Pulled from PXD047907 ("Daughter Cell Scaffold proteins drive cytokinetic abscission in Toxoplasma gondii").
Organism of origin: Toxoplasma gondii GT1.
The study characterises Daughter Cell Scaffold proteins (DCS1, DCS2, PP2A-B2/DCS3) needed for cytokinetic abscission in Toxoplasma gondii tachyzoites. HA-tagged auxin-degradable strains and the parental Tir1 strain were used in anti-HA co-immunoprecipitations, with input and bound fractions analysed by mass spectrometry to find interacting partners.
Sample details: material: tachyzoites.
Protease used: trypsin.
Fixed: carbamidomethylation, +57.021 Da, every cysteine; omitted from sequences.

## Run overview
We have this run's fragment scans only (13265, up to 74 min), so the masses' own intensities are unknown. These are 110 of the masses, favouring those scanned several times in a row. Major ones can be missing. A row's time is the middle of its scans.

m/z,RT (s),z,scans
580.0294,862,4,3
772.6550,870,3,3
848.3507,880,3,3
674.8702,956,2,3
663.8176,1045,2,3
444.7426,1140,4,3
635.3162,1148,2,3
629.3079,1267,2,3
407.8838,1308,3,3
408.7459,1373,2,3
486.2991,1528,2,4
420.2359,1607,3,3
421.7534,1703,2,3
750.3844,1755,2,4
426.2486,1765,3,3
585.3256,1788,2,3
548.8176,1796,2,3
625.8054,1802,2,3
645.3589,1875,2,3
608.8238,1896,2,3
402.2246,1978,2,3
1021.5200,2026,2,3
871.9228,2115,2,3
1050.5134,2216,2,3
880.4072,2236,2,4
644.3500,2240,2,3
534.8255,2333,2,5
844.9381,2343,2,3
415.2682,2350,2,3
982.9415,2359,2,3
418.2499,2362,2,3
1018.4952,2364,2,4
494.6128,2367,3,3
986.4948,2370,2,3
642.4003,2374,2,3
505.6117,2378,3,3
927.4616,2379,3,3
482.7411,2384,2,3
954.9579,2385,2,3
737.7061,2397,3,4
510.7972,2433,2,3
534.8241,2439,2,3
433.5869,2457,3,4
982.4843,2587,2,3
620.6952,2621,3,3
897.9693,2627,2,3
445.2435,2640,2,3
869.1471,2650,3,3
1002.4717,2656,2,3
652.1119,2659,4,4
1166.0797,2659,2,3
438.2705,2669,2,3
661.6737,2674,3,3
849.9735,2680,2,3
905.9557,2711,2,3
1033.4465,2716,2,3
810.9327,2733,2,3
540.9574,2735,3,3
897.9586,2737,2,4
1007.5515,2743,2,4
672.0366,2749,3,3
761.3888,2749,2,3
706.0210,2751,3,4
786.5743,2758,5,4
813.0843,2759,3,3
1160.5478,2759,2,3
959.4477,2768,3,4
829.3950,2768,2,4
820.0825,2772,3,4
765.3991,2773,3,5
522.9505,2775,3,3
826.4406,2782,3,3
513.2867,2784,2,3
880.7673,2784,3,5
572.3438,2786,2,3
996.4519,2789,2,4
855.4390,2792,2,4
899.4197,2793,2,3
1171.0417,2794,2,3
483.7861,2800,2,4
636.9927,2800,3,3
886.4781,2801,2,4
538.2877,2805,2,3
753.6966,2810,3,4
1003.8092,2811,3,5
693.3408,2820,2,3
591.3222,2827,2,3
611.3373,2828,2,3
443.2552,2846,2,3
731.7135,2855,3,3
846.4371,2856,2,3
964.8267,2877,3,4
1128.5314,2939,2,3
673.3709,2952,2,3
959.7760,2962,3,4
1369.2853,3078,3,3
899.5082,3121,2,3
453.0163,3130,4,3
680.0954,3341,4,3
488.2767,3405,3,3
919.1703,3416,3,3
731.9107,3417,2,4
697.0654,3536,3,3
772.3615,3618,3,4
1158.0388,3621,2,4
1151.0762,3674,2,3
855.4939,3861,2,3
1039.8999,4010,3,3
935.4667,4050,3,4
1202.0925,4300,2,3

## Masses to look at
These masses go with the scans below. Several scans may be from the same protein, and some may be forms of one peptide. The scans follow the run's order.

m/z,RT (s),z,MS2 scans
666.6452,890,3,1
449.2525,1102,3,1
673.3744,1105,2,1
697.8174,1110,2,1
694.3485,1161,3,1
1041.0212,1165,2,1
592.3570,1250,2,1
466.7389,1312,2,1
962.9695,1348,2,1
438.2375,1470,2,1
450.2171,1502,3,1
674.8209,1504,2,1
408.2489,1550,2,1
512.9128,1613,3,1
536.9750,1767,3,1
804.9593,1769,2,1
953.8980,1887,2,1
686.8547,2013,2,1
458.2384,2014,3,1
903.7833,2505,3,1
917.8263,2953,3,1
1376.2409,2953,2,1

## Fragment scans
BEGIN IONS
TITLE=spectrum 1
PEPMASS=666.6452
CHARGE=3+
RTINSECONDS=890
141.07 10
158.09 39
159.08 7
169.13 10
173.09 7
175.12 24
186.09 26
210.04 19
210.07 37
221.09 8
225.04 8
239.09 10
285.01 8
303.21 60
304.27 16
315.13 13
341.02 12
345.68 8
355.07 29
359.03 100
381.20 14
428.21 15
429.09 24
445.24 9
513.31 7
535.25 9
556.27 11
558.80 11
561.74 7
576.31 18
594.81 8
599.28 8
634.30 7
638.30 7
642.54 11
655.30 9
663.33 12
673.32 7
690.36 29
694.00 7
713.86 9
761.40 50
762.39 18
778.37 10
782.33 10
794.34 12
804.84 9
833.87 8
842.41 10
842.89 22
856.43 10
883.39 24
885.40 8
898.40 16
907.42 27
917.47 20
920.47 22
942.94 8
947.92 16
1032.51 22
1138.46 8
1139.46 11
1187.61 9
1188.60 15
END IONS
Best hit: NAEEETHGVNGVANGTDKR
Chance of being right: 0.99
Peaks accounted for:
175.12,y1
303.21,y2
576.31,y5
690.36,y6
345.68,y6²⁺
761.40,y7
381.20,y7²⁺
917.47,y9
1187.61,y12
842.41,y16²⁺
186.09,b2
315.13,b3
1138.46,b11
673.32,y6-NH3
898.40,y17-NH3²⁺
782.33,b16-NH3²⁺
158.09,a2

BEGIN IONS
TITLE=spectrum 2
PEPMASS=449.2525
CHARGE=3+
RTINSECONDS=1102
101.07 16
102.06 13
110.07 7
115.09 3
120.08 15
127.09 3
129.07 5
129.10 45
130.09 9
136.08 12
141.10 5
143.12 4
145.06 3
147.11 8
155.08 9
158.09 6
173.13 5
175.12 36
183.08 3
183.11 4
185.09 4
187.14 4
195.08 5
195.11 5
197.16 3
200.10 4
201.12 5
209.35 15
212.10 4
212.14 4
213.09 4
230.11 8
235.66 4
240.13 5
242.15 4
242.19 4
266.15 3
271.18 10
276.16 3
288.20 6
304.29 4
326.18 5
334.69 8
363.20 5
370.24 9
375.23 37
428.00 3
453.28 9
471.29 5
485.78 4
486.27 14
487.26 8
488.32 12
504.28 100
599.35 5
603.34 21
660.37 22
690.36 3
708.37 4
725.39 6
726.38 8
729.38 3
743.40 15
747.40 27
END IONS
Best hit: KIQTQSGVESIR
Chance of being right: 0.99
Peaks accounted for:
175.12,y1
288.20,y2
375.23,y3
504.28,y4
603.34,y5
660.37,y6
747.40,y7
242.19,b2
370.24,b3
471.29,b4
599.35,b5
743.40,b7
158.09,y1-NH3
271.18,y2-NH3
486.27,y4-H2O
487.26,y4-NH3
729.38,y7-H2O
453.28,b4-H2O
334.69,b6-H2O²⁺
725.39,b7-H2O
726.38,b7-NH3
363.20,b7-H2O²⁺
145.06,SG internal
173.13,SI-CO internal
183.11,SI-H2O internal
201.12,SI internal
212.10,QT-H2O internal
230.11,QT internal
242.15,IQ internal
101.07,Q immonium
102.06,E immonium

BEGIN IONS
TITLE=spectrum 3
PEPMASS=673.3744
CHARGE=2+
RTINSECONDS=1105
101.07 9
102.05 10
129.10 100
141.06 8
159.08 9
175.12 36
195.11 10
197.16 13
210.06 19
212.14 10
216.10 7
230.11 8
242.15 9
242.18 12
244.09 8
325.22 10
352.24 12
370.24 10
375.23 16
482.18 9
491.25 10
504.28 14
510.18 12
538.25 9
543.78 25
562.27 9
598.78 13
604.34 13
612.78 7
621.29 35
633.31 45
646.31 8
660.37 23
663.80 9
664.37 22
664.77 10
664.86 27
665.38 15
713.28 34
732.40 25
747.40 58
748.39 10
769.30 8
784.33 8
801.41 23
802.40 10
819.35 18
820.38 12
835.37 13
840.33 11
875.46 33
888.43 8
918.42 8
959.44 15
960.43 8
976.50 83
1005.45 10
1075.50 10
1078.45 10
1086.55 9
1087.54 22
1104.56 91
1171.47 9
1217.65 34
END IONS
The same neutral mass as scan 2, in a different charge state and at about the same time. The peaks in common include that scan's b2, b3, y1, y3, y4, y6 and y7.
Best hit: KIQTQSGVESIR
Chance of being right: 0.99
Peaks accounted for:
175.12,y1
375.23,y3
504.28,y4
660.37,y6
747.40,y7
875.46,y8
976.50,y9
1104.56,y10
1217.65,y11
242.18,b2
370.24,b3
1086.55,y10-H2O
1087.54,y10-NH3
543.78,y10-H2O²⁺
352.24,b3-H2O
664.37,precursor-H2O²⁺
664.86,precursor-NH3²⁺
216.10,QS internal
230.11,QT internal
242.15,IQ internal
101.07,Q immonium
102.05,E immonium

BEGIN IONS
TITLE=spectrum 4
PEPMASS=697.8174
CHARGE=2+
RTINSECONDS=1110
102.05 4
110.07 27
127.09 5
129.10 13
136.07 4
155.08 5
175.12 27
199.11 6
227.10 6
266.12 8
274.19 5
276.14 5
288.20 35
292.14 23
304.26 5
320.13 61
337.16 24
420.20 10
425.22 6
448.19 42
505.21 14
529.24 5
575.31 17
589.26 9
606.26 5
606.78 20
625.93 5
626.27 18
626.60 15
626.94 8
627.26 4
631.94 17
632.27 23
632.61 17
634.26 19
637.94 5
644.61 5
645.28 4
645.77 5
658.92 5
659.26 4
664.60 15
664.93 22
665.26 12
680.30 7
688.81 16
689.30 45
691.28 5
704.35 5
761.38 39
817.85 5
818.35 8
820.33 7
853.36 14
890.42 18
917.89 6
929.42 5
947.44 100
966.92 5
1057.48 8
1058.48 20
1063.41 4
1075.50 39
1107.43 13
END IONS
Best hit: [-17.0265]-QAHQGEGESAEIR
Chance of being right: 0.99
Peaks accounted for:
175.12,y1
288.20,y2
575.31,y5
761.38,y7
890.42,y8
947.44,y9
1075.50,y10
606.78,y11²⁺
320.13,b3
448.19,b4
505.21,b5
634.26,b6
691.28,b7
820.33,b8
1107.43,b11
1057.48,y10-H2O
1058.48,y10-NH3
529.24,y10-H2O²⁺
155.08,a2
292.14,a3
420.20,a4
606.26,a6
688.81,precursor-H2O²⁺
689.30,precursor-NH3²⁺
266.12,HQ internal
337.16,AHQ internal
102.05,E immonium
110.07,H immonium

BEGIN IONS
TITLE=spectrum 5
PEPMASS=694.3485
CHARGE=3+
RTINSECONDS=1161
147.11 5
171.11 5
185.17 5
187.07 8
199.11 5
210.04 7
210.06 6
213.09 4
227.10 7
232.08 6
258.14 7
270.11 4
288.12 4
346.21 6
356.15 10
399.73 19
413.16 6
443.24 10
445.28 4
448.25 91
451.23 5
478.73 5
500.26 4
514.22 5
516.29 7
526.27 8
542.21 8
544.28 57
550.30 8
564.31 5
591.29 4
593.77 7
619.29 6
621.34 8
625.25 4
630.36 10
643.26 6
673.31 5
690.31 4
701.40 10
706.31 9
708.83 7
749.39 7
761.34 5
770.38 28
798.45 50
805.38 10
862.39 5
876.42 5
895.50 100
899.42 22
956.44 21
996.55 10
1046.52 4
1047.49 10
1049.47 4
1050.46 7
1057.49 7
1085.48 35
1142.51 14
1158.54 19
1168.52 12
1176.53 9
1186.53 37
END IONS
Best hit: RGSAATPEEGETPPAGQVAQK
Chance of being right: 0.99
Peaks accounted for:
147.11,y1
346.21,y3
445.28,y4
630.36,y6
701.40,y7
798.45,y8
399.73,y8²⁺
895.50,y9
448.25,y9²⁺
996.55,y10
443.24,b5
544.28,b6
770.38,b8
899.42,b9
956.44,b10
478.73,b10²⁺
1085.48,b11
1186.53,b12
593.77,b12²⁺
258.14,y2-NH3
526.27,b6-H2O
1168.52,b12-H2O
1057.49,a11
1158.54,a12
171.11,VA internal
187.07,EG internal
199.11,TP internal
227.10,PE internal
270.11,GET-H2O internal
288.12,GET internal
356.15,PEE internal
413.16,PEEG internal
451.23,PPAGQ internal
542.21,PEEGE internal
550.30,PPAGQV internal
643.26,PEEGET internal

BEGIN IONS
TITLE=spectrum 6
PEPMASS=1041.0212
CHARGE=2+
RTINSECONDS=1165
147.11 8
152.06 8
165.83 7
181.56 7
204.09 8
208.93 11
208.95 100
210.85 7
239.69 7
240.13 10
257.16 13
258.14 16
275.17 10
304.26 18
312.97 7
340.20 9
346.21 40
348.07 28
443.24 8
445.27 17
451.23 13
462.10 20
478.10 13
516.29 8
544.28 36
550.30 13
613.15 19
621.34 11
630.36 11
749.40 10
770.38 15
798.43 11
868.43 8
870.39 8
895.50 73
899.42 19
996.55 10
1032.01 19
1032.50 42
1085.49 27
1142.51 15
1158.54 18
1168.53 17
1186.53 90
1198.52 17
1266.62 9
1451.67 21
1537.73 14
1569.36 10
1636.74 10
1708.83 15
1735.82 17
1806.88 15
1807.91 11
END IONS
Same neutral mass as scan 5, in a different charge state and at about the same time. The peaks in common include that scan's b12, y1, y3, y4, y6, y8, y9 and y10.
Best hit: RGSAATPEEGETPPAGQVAQK
Chance of being right: 0.99
Peaks accounted for:
147.11,y1
275.17,y2
346.21,y3
445.27,y4
630.36,y6
798.43,y8
895.50,y9
996.55,y10
1537.73,y15
443.24,b5
544.28,b6
770.38,b8
899.42,b9
1085.49,b11
1186.53,b12
1451.67,b15
1636.74,b17
1735.82,b18
868.43,b18²⁺
1806.88,b19
257.16,y2-H2O
258.14,y2-NH3
1168.53,b12-H2O
516.29,a6
1158.54,a12
1032.01,precursor-H2O²⁺
1032.50,precursor-NH3²⁺
451.23,PPAGQ internal
550.30,PPAGQV internal

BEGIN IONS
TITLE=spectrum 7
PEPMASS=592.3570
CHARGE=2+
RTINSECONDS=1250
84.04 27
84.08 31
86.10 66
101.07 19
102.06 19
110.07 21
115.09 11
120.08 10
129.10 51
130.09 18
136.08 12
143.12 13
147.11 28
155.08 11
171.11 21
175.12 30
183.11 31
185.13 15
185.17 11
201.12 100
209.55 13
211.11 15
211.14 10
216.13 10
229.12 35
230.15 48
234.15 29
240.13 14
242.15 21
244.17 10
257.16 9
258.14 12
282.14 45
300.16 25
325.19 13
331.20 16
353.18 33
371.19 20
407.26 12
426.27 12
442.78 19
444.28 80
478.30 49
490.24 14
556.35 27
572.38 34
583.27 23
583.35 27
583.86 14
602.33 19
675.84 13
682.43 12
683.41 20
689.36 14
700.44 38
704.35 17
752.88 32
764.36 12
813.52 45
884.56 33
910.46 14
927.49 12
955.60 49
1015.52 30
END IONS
Best hit: EVAALQKPLSK
Chance of being right: 0.99
Peaks accounted for:
147.11,y1
234.15,y2
444.28,y4
572.38,y5
700.44,y6
813.52,y7
407.26,y7²⁺
884.56,y8
442.78,y8²⁺
955.60,y9
478.30,y9²⁺
229.12,b2
300.16,b3
371.19,b4
129.10,y1-H2O
130.09,y1-NH3
216.13,y2-H2O
426.27,y4-H2O
682.43,y6-H2O
683.41,y6-NH3
211.11,b2-H2O
282.14,b3-H2O
353.18,b4-H2O
102.06,a1
201.12,a2
583.35,precursor-H2O²⁺
143.12,VA-CO internal
171.11,VA internal
185.13,AL internal
211.14,PL internal
242.15,LQ internal
257.16,QK internal
84.04,E-H2O immonium
84.08,K-NH3 immonium
86.10,L/I immonium
101.07,Q immonium

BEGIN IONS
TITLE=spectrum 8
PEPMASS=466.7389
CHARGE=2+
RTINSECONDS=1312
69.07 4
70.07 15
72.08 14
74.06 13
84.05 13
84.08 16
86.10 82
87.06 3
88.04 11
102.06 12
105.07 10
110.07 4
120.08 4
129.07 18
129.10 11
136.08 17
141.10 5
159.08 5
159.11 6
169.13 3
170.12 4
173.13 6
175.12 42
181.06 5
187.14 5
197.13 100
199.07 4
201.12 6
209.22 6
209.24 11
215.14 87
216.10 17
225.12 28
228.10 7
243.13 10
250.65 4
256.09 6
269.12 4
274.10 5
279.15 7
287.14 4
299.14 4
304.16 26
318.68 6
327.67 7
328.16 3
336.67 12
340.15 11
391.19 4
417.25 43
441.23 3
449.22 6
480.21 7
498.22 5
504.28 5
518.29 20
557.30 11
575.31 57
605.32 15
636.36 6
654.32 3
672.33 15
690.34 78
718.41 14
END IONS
Best hit: EIDGTLER
Chance of being right: 0.99
Peaks accounted for:
175.12,y1
304.16,y2
417.25,y3
518.29,y4
575.31,y5
690.34,y6
243.13,b2
287.14,y2-NH3
250.65,y4-H2O²⁺
557.30,y5-H2O
279.15,y5-H2O²⁺
672.33,y6-H2O
336.67,y6-H2O²⁺
225.12,b2-H2O
340.15,b3-H2O
498.22,b5-H2O
102.06,a1
215.14,a2
159.08,GT internal
256.09,DGT-H2O internal
274.10,DGT internal
74.06,T immonium
84.05,E-H2O immonium
86.10,L/I immonium
88.04,D immonium

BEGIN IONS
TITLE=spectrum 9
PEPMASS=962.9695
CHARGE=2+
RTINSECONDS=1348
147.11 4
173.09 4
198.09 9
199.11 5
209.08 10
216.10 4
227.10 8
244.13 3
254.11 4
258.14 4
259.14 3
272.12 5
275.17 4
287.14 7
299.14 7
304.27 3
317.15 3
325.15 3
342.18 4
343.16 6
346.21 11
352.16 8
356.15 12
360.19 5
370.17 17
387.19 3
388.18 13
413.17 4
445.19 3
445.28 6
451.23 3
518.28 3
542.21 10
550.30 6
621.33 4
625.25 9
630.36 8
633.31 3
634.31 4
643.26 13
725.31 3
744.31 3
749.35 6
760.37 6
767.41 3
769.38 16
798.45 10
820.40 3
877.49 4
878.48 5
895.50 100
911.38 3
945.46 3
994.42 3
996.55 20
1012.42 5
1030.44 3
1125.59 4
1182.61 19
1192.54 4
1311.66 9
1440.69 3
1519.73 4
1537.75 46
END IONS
Relative to scan 5, this peptide measures about 156.10 Da lighter. Shared peaks include scan 5's y1, y3, y4, y6, y8, y9 and y10. Shifted by that mass: that scan's b5 to 287.14 (b4 here), b6 to 388.18 (b5 here), b12 to 1030.44 (b11 here).
Best hit: GSAATPEEGETPPAGQVAQK
Chance of being right: 0.99
Peaks accounted for:
147.11,y1
275.17,y2
346.21,y3
445.28,y4
630.36,y6
798.45,y8
895.50,y9
996.55,y10
1125.59,y11
1182.61,y12
1311.66,y13
1440.69,y14
1537.75,y15
769.38,y15²⁺
216.10,b3
287.14,b4
388.18,b5
1030.44,b11
258.14,y2-NH3
878.48,y9-NH3
1519.73,y15-H2O
760.37,y15-H2O²⁺
198.09,b3-H2O
370.17,b5-H2O
725.31,b8-H2O
911.38,b10-H2O
1012.42,b11-H2O
259.14,a4
360.19,a5
173.09,AT internal
199.11,TP internal
227.10,PE internal
244.13,AAT internal
356.15,PEE internal
413.17,PEEG internal
451.23,PPAGQ internal
542.21,PEEGE internal
550.30,PPAGQV internal
643.26,PEEGET internal

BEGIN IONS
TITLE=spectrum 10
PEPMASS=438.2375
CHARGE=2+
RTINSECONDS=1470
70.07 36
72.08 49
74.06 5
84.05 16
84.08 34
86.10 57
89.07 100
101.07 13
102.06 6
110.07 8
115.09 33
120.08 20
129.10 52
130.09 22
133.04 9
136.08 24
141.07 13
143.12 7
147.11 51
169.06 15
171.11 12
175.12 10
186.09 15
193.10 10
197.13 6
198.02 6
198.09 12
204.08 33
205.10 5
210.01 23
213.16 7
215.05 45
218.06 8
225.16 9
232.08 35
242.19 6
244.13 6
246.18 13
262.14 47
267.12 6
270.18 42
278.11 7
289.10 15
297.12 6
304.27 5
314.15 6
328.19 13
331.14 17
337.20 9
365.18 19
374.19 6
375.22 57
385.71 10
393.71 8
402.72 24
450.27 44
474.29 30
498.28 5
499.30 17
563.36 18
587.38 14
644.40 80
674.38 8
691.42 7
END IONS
Best hit: ACGLVLDK
Chance of being right: 0.99
Peaks accounted for:
147.11,y1
262.14,y2
375.22,y3
474.29,y4
587.38,y5
644.40,y6
402.72,y7²⁺
232.08,b2
289.10,b3
129.10,y1-H2O
130.09,y1-NH3
244.13,y2-H2O
393.71,y7-H2O²⁺
204.08,a2
270.18,GLV internal
331.14,CGL internal
72.08,V immonium
84.08,K-NH3 immonium
86.10,L/I immonium
133.04,C(cam) immonium

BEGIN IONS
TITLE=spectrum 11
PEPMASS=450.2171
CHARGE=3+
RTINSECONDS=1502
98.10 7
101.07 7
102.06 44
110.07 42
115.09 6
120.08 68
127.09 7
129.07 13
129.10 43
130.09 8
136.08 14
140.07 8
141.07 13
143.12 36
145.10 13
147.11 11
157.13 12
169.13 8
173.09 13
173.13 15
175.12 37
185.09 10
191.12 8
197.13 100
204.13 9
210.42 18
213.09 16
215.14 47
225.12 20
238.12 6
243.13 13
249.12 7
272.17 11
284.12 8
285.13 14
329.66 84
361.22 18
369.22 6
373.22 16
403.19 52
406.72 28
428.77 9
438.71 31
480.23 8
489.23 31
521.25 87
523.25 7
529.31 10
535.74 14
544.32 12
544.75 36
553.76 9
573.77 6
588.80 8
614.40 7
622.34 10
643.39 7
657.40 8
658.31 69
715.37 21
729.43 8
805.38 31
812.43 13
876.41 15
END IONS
Best hit: ELETAFHCSVR
Chance of being right: 0.99
Peaks accounted for:
175.12,y1
361.22,y3
521.25,y4
658.31,y5
329.66,y5²⁺
805.38,y6
403.19,y6²⁺
876.41,y7
438.71,y7²⁺
489.23,y8²⁺
553.76,y9²⁺
243.13,b2
480.23,y8-H2O²⁺
544.75,y9-H2O²⁺
225.12,b2-H2O
102.06,a1
215.14,a2
145.10,TA-CO internal
173.09,TA internal
285.13,FH internal
110.07,H immonium
120.08,F immonium

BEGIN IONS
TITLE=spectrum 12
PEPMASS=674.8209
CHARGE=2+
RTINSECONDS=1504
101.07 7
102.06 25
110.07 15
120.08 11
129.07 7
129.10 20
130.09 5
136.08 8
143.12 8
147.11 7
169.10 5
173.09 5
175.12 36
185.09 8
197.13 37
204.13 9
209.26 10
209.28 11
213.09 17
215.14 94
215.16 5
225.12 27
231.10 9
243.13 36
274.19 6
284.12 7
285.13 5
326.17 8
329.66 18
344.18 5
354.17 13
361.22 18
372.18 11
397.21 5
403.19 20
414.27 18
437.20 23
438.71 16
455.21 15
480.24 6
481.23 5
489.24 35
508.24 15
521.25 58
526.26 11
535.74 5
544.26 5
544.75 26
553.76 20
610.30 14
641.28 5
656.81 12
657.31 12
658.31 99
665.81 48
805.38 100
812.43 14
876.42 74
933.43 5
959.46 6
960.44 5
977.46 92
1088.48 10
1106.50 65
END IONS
Same neutral mass as scan 11, at another charge and at about the same time. The peaks in common include scan 11's y5, y5²⁺, y6, y6²⁺, y7, y7²⁺, y8²⁺ and y9²⁺.
Best hit: ELETAFHCSVR
Chance of being right: 0.99
Peaks accounted for:
175.12,y1
274.19,y2
361.22,y3
521.25,y4
658.31,y5
329.66,y5²⁺
805.38,y6
403.19,y6²⁺
876.42,y7
438.71,y7²⁺
977.46,y8
489.24,y8²⁺
1106.50,y9
553.76,y9²⁺
610.30,y10²⁺
243.13,b2
372.18,b3
544.26,b5
641.28,y5-NH3
959.46,y8-H2O
960.44,y8-NH3
544.75,y9-H2O²⁺
225.12,b2-H2O
354.17,b3-H2O
455.21,b4-H2O
526.26,b5-H2O
102.06,a1
215.14,a2
344.18,a3
665.81,precursor-H2O²⁺
173.09,TA internal
213.09,ET-H2O internal
231.10,ET internal
110.07,H immonium
120.08,F immonium

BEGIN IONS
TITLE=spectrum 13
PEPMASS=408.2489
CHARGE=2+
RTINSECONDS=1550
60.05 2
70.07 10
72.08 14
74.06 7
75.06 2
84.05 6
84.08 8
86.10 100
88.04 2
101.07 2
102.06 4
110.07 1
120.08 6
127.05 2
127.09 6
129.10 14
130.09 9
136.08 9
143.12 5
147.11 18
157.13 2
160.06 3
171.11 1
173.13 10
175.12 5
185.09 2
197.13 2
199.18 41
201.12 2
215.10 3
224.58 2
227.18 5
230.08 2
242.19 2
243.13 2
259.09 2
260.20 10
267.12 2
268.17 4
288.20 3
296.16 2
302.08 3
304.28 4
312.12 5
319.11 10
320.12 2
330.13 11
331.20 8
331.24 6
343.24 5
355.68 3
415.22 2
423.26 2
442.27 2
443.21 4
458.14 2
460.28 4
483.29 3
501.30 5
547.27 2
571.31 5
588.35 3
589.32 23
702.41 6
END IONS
Best hit: LIEEALK
Chance of being right: 0.99
Peaks accounted for:
147.11,y1
260.20,y2
331.24,y3
460.28,y4
589.32,y5
702.41,y6
227.18,b2
129.10,y1-H2O
130.09,y1-NH3
242.19,y2-H2O
442.27,y4-H2O
571.31,y5-H2O
199.18,a2
243.13,IE internal
259.09,EE internal
312.12,EEA-H2O internal
330.13,EEA internal
443.21,IEEA internal
84.05,E-H2O immonium
84.08,K-NH3 immonium
86.10,L/I immonium
102.06,E immonium

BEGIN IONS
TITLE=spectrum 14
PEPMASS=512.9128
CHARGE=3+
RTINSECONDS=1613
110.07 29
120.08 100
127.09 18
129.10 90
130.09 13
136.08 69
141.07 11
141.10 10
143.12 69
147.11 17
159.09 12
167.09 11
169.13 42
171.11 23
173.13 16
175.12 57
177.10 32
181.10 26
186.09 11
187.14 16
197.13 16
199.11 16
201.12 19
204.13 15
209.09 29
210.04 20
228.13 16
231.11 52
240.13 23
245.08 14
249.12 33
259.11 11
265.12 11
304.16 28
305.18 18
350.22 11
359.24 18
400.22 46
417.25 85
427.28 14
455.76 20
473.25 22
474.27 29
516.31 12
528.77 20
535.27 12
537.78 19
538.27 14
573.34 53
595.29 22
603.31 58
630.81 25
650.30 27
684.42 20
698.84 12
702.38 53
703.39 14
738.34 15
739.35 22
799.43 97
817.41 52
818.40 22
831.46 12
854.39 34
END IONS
Best hit: EFADEKDEGVLER
Chance of being right: 0.99
Peaks accounted for:
175.12,y1
304.16,y2
417.25,y3
516.31,y4
573.34,y5
702.38,y6
817.41,y7
473.25,y8²⁺
537.78,y9²⁺
595.29,y10²⁺
630.81,y11²⁺
400.22,y3-NH3
528.77,y9-H2O²⁺
259.11,b2-H2O
249.12,a2
120.08,F immonium

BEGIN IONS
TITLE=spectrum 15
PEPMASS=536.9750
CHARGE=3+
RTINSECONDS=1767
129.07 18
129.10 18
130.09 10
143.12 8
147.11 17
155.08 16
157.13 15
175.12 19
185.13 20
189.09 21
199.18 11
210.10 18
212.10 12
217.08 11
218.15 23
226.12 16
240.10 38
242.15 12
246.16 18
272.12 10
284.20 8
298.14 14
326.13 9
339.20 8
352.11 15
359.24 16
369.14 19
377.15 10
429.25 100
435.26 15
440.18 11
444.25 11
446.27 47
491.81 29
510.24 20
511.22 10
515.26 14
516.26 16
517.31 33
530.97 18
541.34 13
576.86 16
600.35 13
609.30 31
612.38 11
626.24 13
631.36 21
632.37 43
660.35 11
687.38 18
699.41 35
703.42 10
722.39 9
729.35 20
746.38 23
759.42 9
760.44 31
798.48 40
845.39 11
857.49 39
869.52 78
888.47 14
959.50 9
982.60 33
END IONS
Best hit: QQEAAVLAVVRPEAK
Chance of being right: 0.99
Peaks accounted for:
147.11,y1
218.15,y2
444.25,y4
600.35,y5
699.41,y6
798.48,y7
869.52,y8
435.26,y8²⁺
982.60,y9
491.81,y9²⁺
541.34,y10²⁺
576.86,y11²⁺
612.38,y12²⁺
129.10,y1-H2O
130.09,y1-NH3
240.10,b2-NH3
369.14,b3-NH3
440.18,b4-NH3
510.24,b5-H2O
609.30,b6-H2O
722.39,b7-H2O
687.38,b13-H2O²⁺
530.97,precursor-H2O³⁺
242.15,AAV internal
272.12,EAA internal
284.20,AVL internal
298.14,PEA internal
Another precursor seems to contribute: SEPGAPLQFK [z=2] - b2 217.08, y5 632.37, y6 703.42, y7 760.44, y8 857.49

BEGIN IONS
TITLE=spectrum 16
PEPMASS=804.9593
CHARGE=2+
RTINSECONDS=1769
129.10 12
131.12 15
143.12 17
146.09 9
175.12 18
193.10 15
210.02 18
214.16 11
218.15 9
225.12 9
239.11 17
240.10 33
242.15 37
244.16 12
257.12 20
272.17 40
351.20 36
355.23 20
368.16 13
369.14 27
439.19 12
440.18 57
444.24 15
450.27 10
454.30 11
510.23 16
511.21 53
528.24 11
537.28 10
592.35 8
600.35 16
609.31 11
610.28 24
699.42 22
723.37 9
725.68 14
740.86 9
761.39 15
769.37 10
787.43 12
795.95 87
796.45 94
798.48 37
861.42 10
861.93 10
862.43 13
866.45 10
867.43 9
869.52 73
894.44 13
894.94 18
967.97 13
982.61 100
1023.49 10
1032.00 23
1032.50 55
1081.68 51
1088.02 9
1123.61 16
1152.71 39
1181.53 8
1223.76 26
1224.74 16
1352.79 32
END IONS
The same neutral mass as scan 15, at another charge and at about the same time. Recurring here: scan 15's y2, y4, y5, y6, y7, y8 and y9.
Best hit: QQEAAVLAVVRPEAK
Chance of being right: 0.99
Peaks accounted for:
218.15,y2
444.24,y4
600.35,y5
699.42,y6
798.48,y7
869.52,y8
982.61,y9
1081.68,y10
1152.71,y11
1223.76,y12
1352.79,y13
257.12,b2
528.24,b5
129.10,y1-H2O
239.11,b2-H2O
240.10,b2-NH3
368.16,b3-H2O
369.14,b3-NH3
439.19,b4-H2O
440.18,b4-NH3
510.23,b5-H2O
511.21,b5-NH3
609.31,b6-H2O
610.28,b6-NH3
723.37,b7-NH3
795.95,precursor-H2O²⁺
796.45,precursor-NH3²⁺
242.15,AAV internal
355.23,AAVL internal

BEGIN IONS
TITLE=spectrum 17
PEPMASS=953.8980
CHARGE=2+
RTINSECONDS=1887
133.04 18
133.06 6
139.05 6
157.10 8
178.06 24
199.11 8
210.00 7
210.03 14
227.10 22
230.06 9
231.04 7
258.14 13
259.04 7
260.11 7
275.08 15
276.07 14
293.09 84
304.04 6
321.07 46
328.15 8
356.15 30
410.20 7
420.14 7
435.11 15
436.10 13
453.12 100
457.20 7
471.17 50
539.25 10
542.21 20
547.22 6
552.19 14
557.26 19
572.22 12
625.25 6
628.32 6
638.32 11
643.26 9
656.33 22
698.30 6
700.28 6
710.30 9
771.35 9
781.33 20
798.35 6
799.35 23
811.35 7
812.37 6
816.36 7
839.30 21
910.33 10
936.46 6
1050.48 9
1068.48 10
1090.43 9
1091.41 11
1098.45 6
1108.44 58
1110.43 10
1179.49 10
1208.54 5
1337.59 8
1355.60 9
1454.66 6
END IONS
Best hit: GVTPEEDAPTAGTEVCCN
Chance of being right: 0.99
Peaks accounted for:
133.06,y1
293.09,y2
453.12,y3
552.19,y4
839.30,y7
910.33,y8
1108.44,y10
157.10,b2
258.14,b3
799.35,b8
1068.48,b11
1355.60,b14
1454.66,b15
275.08,y2-H2O
276.07,y2-NH3
435.11,y3-H2O
436.10,y3-NH3
1090.43,y10-H2O
1091.41,y10-NH3
710.30,b7-H2O
781.33,b8-H2O
1050.48,b11-H2O
1208.54,b13-H2O
1337.59,b14-H2O
771.35,a8
199.11,TP internal
227.10,PE internal
260.11,VC internal
321.07,CC internal
328.15,TPE internal
356.15,PEE internal
420.14,VCC internal
457.20,TPEE internal
471.17,PEED internal
542.21,PEEDA internal
557.26,PTAGTE internal
133.04,C(cam) immonium

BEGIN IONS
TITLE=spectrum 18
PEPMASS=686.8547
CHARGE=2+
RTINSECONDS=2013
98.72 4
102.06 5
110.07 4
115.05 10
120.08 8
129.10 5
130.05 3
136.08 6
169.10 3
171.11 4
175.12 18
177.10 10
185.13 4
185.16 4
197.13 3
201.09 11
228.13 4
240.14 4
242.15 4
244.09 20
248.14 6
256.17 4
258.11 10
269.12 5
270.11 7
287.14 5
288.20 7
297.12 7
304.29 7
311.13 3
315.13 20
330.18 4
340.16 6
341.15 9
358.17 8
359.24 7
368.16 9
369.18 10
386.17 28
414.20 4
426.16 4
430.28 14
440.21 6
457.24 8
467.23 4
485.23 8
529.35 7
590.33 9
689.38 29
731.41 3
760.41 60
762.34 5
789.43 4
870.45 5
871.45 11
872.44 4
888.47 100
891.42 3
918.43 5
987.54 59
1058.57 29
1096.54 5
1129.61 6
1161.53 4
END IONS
Best hit: GGEAAVQACVAALR
Chance of being right: 0.99
Peaks accounted for:
175.12,y1
288.20,y2
359.24,y3
430.28,y4
529.35,y5
689.38,y6
760.41,y7
888.47,y8
987.54,y9
1058.57,y10
1129.61,y11
115.05,b2
244.09,b3
315.13,b4
386.17,b5
485.23,b6
871.45,y8-NH3
297.12,b4-H2O
368.16,b5-H2O
467.23,b6-H2O
287.14,a4
358.17,a5
457.24,a6
171.11,AV internal
185.13,AL internal
201.09,EA internal
228.13,VQ internal
242.15,AAV internal
256.17,AAL internal
258.11,GEA internal
102.06,E immonium

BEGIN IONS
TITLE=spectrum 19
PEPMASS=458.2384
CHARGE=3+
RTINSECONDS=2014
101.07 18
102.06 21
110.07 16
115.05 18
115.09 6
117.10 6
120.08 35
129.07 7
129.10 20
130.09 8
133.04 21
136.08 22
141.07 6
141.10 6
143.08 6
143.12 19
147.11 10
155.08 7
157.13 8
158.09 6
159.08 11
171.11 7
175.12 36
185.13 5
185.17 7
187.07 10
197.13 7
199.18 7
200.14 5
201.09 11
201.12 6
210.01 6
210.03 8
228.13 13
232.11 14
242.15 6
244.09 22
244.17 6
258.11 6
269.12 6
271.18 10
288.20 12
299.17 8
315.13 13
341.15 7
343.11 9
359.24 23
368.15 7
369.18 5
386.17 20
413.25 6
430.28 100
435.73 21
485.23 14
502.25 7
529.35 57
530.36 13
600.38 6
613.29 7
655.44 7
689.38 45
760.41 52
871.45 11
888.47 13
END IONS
Same neutral mass as scan 18, in a different charge state and at about the same time. The peaks in common include that scan's y1, y2, y3, y4, y5, y6, y7 and y8.
Best hit: GGEAAVQACVAALR
Chance of being right: 0.99
Peaks accounted for:
175.12,y1
288.20,y2
359.24,y3
430.28,y4
529.35,y5
689.38,y6
760.41,y7
888.47,y8
115.05,b2
244.09,b3
315.13,b4
386.17,b5
485.23,b6
613.29,b7
158.09,y1-NH3
271.18,y2-NH3
413.25,y4-NH3
871.45,y8-NH3
368.15,b5-H2O
115.09,AA-CO internal
143.08,AA internal
143.12,AV-CO internal
157.13,AL-CO internal
159.08,GE-CO internal
171.11,AV internal
185.13,AL internal
187.07,GE internal
200.14,VQ-CO internal
201.09,EA internal
228.13,VQ internal
242.15,AAV internal
258.11,GEA internal
299.17,AVQ internal
101.07,Q immonium
102.06,E immonium
133.04,C(cam) immonium

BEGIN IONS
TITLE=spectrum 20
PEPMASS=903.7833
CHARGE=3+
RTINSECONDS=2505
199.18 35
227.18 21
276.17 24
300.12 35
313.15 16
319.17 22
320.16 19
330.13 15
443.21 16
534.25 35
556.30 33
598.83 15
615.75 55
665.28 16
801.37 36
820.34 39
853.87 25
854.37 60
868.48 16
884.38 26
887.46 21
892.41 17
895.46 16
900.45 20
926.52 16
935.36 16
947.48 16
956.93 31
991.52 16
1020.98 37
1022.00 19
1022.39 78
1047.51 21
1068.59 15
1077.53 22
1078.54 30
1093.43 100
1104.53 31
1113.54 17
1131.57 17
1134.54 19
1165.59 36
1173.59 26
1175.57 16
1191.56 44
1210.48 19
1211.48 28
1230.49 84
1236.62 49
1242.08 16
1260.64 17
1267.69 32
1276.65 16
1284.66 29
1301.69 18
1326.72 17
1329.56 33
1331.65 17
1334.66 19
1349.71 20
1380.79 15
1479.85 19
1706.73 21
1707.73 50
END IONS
Best hit: LIEEALKEAAAGAIVHASDNGDEETR
Chance of being right: 0.99
Peaks accounted for:
276.17,y2
534.25,y4
820.34,y7
935.36,y8
1022.39,y9
1093.43,y10
1230.49,y11
615.75,y11²⁺
1329.56,y12
665.28,y12²⁺
892.41,y18²⁺
956.93,y19²⁺
1020.98,y20²⁺
1077.53,y21²⁺
1242.08,y24²⁺
227.18,b2
556.30,b5
926.52,b8
1068.59,b10
598.83,b12²⁺
1267.69,b13
1380.79,b14
1479.85,b15
1104.53,y22-NH3²⁺
199.18,a2
330.13,EEA internal
443.21,IEEA internal
Another precursor seems to contribute: EAGSLIASSGALCVSSGLK [z=2] - y10 991.52, y12 1165.59, y13 1236.62, y14 1349.71

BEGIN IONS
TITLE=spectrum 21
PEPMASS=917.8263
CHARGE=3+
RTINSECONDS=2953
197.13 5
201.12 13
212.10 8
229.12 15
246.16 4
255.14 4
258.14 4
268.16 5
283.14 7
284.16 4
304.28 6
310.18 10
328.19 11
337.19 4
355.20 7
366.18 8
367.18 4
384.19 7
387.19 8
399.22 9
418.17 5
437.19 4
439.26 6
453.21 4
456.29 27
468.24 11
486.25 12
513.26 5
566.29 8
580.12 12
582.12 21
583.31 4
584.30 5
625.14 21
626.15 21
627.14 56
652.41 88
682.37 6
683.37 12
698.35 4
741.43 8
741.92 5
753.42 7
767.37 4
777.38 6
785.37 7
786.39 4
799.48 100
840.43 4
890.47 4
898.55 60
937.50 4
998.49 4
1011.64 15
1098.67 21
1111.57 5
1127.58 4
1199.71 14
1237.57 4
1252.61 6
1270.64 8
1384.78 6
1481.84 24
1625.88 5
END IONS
Best hit: EVVASPVASASGAGSPGGATSLVFPVPIAR
Chance of being right: 0.99
Peaks accounted for:
246.16,y2
456.29,y4
652.41,y6
799.48,y7
898.55,y8
1011.64,y9
1098.67,y10
1199.71,y11
1384.78,y14
1481.84,y15
741.43,y15²⁺
1625.88,y17
229.12,b2
328.19,b3
399.22,b4
486.25,b5
583.31,b6
682.37,b7
753.42,b8
840.43,b9
1270.64,b15
439.26,y4-NH3
310.18,b3-H2O
468.24,b5-H2O
1252.61,b15-H2O
201.12,a2
197.13,PV internal
212.10,PGG internal
258.14,VAS internal
268.16,PVA internal
283.14,PGGA internal
284.16,SPV internal
355.20,VASP internal
384.19,PGGAT internal
513.26,PVASAS internal

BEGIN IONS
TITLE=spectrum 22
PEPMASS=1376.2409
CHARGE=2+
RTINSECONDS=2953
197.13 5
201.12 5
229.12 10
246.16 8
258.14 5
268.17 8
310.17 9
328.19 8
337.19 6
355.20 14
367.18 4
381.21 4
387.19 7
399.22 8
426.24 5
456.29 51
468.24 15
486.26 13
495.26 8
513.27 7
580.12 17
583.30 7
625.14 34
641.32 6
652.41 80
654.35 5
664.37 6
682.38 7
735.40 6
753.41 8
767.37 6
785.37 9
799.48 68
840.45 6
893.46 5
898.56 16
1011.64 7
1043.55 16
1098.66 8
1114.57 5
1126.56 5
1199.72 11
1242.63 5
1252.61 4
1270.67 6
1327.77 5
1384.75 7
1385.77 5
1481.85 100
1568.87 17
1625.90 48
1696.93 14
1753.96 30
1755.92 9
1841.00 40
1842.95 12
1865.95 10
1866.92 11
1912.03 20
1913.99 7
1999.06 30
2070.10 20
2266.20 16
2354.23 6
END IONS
The same neutral mass as scan 21, in a different charge state and at about the same time. Shared peaks include that scan's y6, y7, y8, y9, y10, y11, y15 and y17.
Best hit: EVVASPVASASGAGSPGGATSLVFPVPIAR
Chance of being right: 0.99
Peaks accounted for:
246.16,y2
456.29,y4
652.41,y6
799.48,y7
898.56,y8
1011.64,y9
1098.66,y10
1199.72,y11
1327.77,y13
1481.85,y15
1568.87,y16
1625.90,y17
1696.93,y18
1753.96,y19
1841.00,y20
1912.03,y21
1999.06,y22
2070.10,y23
2266.20,y25
229.12,b2
328.19,b3
399.22,b4
486.26,b5
583.30,b6
682.38,b7
753.41,b8
840.45,b9
1126.56,b13
310.17,b3-H2O
381.21,b4-H2O
468.24,b5-H2O
664.37,b7-H2O
735.40,b8-H2O
893.46,b10-H2O
1252.61,b15-H2O
201.12,a2
197.13,PV internal
258.14,VAS internal
268.17,PVA internal
355.20,VASP internal
426.24,PVASA internal
513.27,PVASAS internal

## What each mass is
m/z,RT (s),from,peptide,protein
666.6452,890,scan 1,NAEEETHGVNGVANGTDKR,FUSE-binding protein 2 / KH-type splicing regulatory protein (S7VUJ0)
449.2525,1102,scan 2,KIQTQSGVESIR,FUSE-binding protein 2 / KH-type splicing regulatory protein (S7VUJ0)
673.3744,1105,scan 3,KIQTQSGVESIR,FUSE-binding protein 2 / KH-type splicing regulatory protein (S7VUJ0)
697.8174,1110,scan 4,[-17.0265]-QAHQGEGESAEIR,FUSE-binding protein 2 / KH-type splicing regulatory protein (S7VUJ0)
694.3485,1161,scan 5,RGSAATPEEGETPPAGQVAQK,FUSE-binding protein 2 / KH-type splicing regulatory protein (S7VUJ0)
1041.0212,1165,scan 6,RGSAATPEEGETPPAGQVAQK,FUSE-binding protein 2 / KH-type splicing regulatory protein (S7VUJ0)
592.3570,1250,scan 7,EVAALQKPLSK,FUSE-binding protein 2 / KH-type splicing regulatory protein (S7VUJ0)
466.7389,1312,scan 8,EIDGTLER,FUSE-binding protein 2 / KH-type splicing regulatory protein (S7VUJ0)
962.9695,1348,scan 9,GSAATPEEGETPPAGQVAQK,FUSE-binding protein 2 / KH-type splicing regulatory protein (S7VUJ0)
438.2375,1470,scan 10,ACGLVLDK,FUSE-binding protein 2 / KH-type splicing regulatory protein (S7VUJ0)
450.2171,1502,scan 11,ELETAFHCSVR,FUSE-binding protein 2 / KH-type splicing regulatory protein (S7VUJ0)
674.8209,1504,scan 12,ELETAFHCSVR,FUSE-binding protein 2 / KH-type splicing regulatory protein (S7VUJ0)
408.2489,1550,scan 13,LIEEALK,FUSE-binding protein 2 / KH-type splicing regulatory protein (S7VUJ0)
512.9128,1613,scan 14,EFADEKDEGVLER,FUSE-binding protein 2 / KH-type splicing regulatory protein (S7VUJ0)
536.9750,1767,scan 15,QQEAAVLAVVRPEAK,FUSE-binding protein 2 / KH-type splicing regulatory protein (S7VUJ0)
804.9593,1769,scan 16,QQEAAVLAVVRPEAK,FUSE-binding protein 2 / KH-type splicing regulatory protein (S7VUJ0)
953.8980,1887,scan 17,GVTPEEDAPTAGTEVCCN,FUSE-binding protein 2 / KH-type splicing regulatory protein (S7VUJ0)
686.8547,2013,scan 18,GGEAAVQACVAALR,FUSE-binding protein 2 / KH-type splicing regulatory protein (S7VUJ0)
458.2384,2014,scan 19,GGEAAVQACVAALR,FUSE-binding protein 2 / KH-type splicing regulatory protein (S7VUJ0)
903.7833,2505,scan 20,LIEEALKEAAAGAIVHASDNGDEETR,FUSE-binding protein 2 / KH-type splicing regulatory protein (S7VUJ0)
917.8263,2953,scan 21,EVVASPVASASGAGSPGGATSLVFPVPIAR,FUSE-binding protein 2 / KH-type splicing regulatory protein (S7VUJ0)
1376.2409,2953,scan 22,EVVASPVASASGAGSPGGATSLVFPVPIAR,FUSE-binding protein 2 / KH-type splicing regulatory protein (S7VUJ0)

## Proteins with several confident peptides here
- Scans 1, 2, 3, 4, 5, 6, 7, 8, 9, 10, 11, 12, 13, 14, 15, 16, 17, 18, 19, 20, 21 and 22: 16 peptides of FUSE-binding protein 2 / KH-type splicing regulatory protein (TGGT1_216670, S7VUJ0). These scans cover residues 6-26, 84-98, 149-167, 195-207, 348-355, 455-484, 497-507, 725-738, 744-756, 777-788, 811-836, 902-920 and 924-941 of its 941 residues.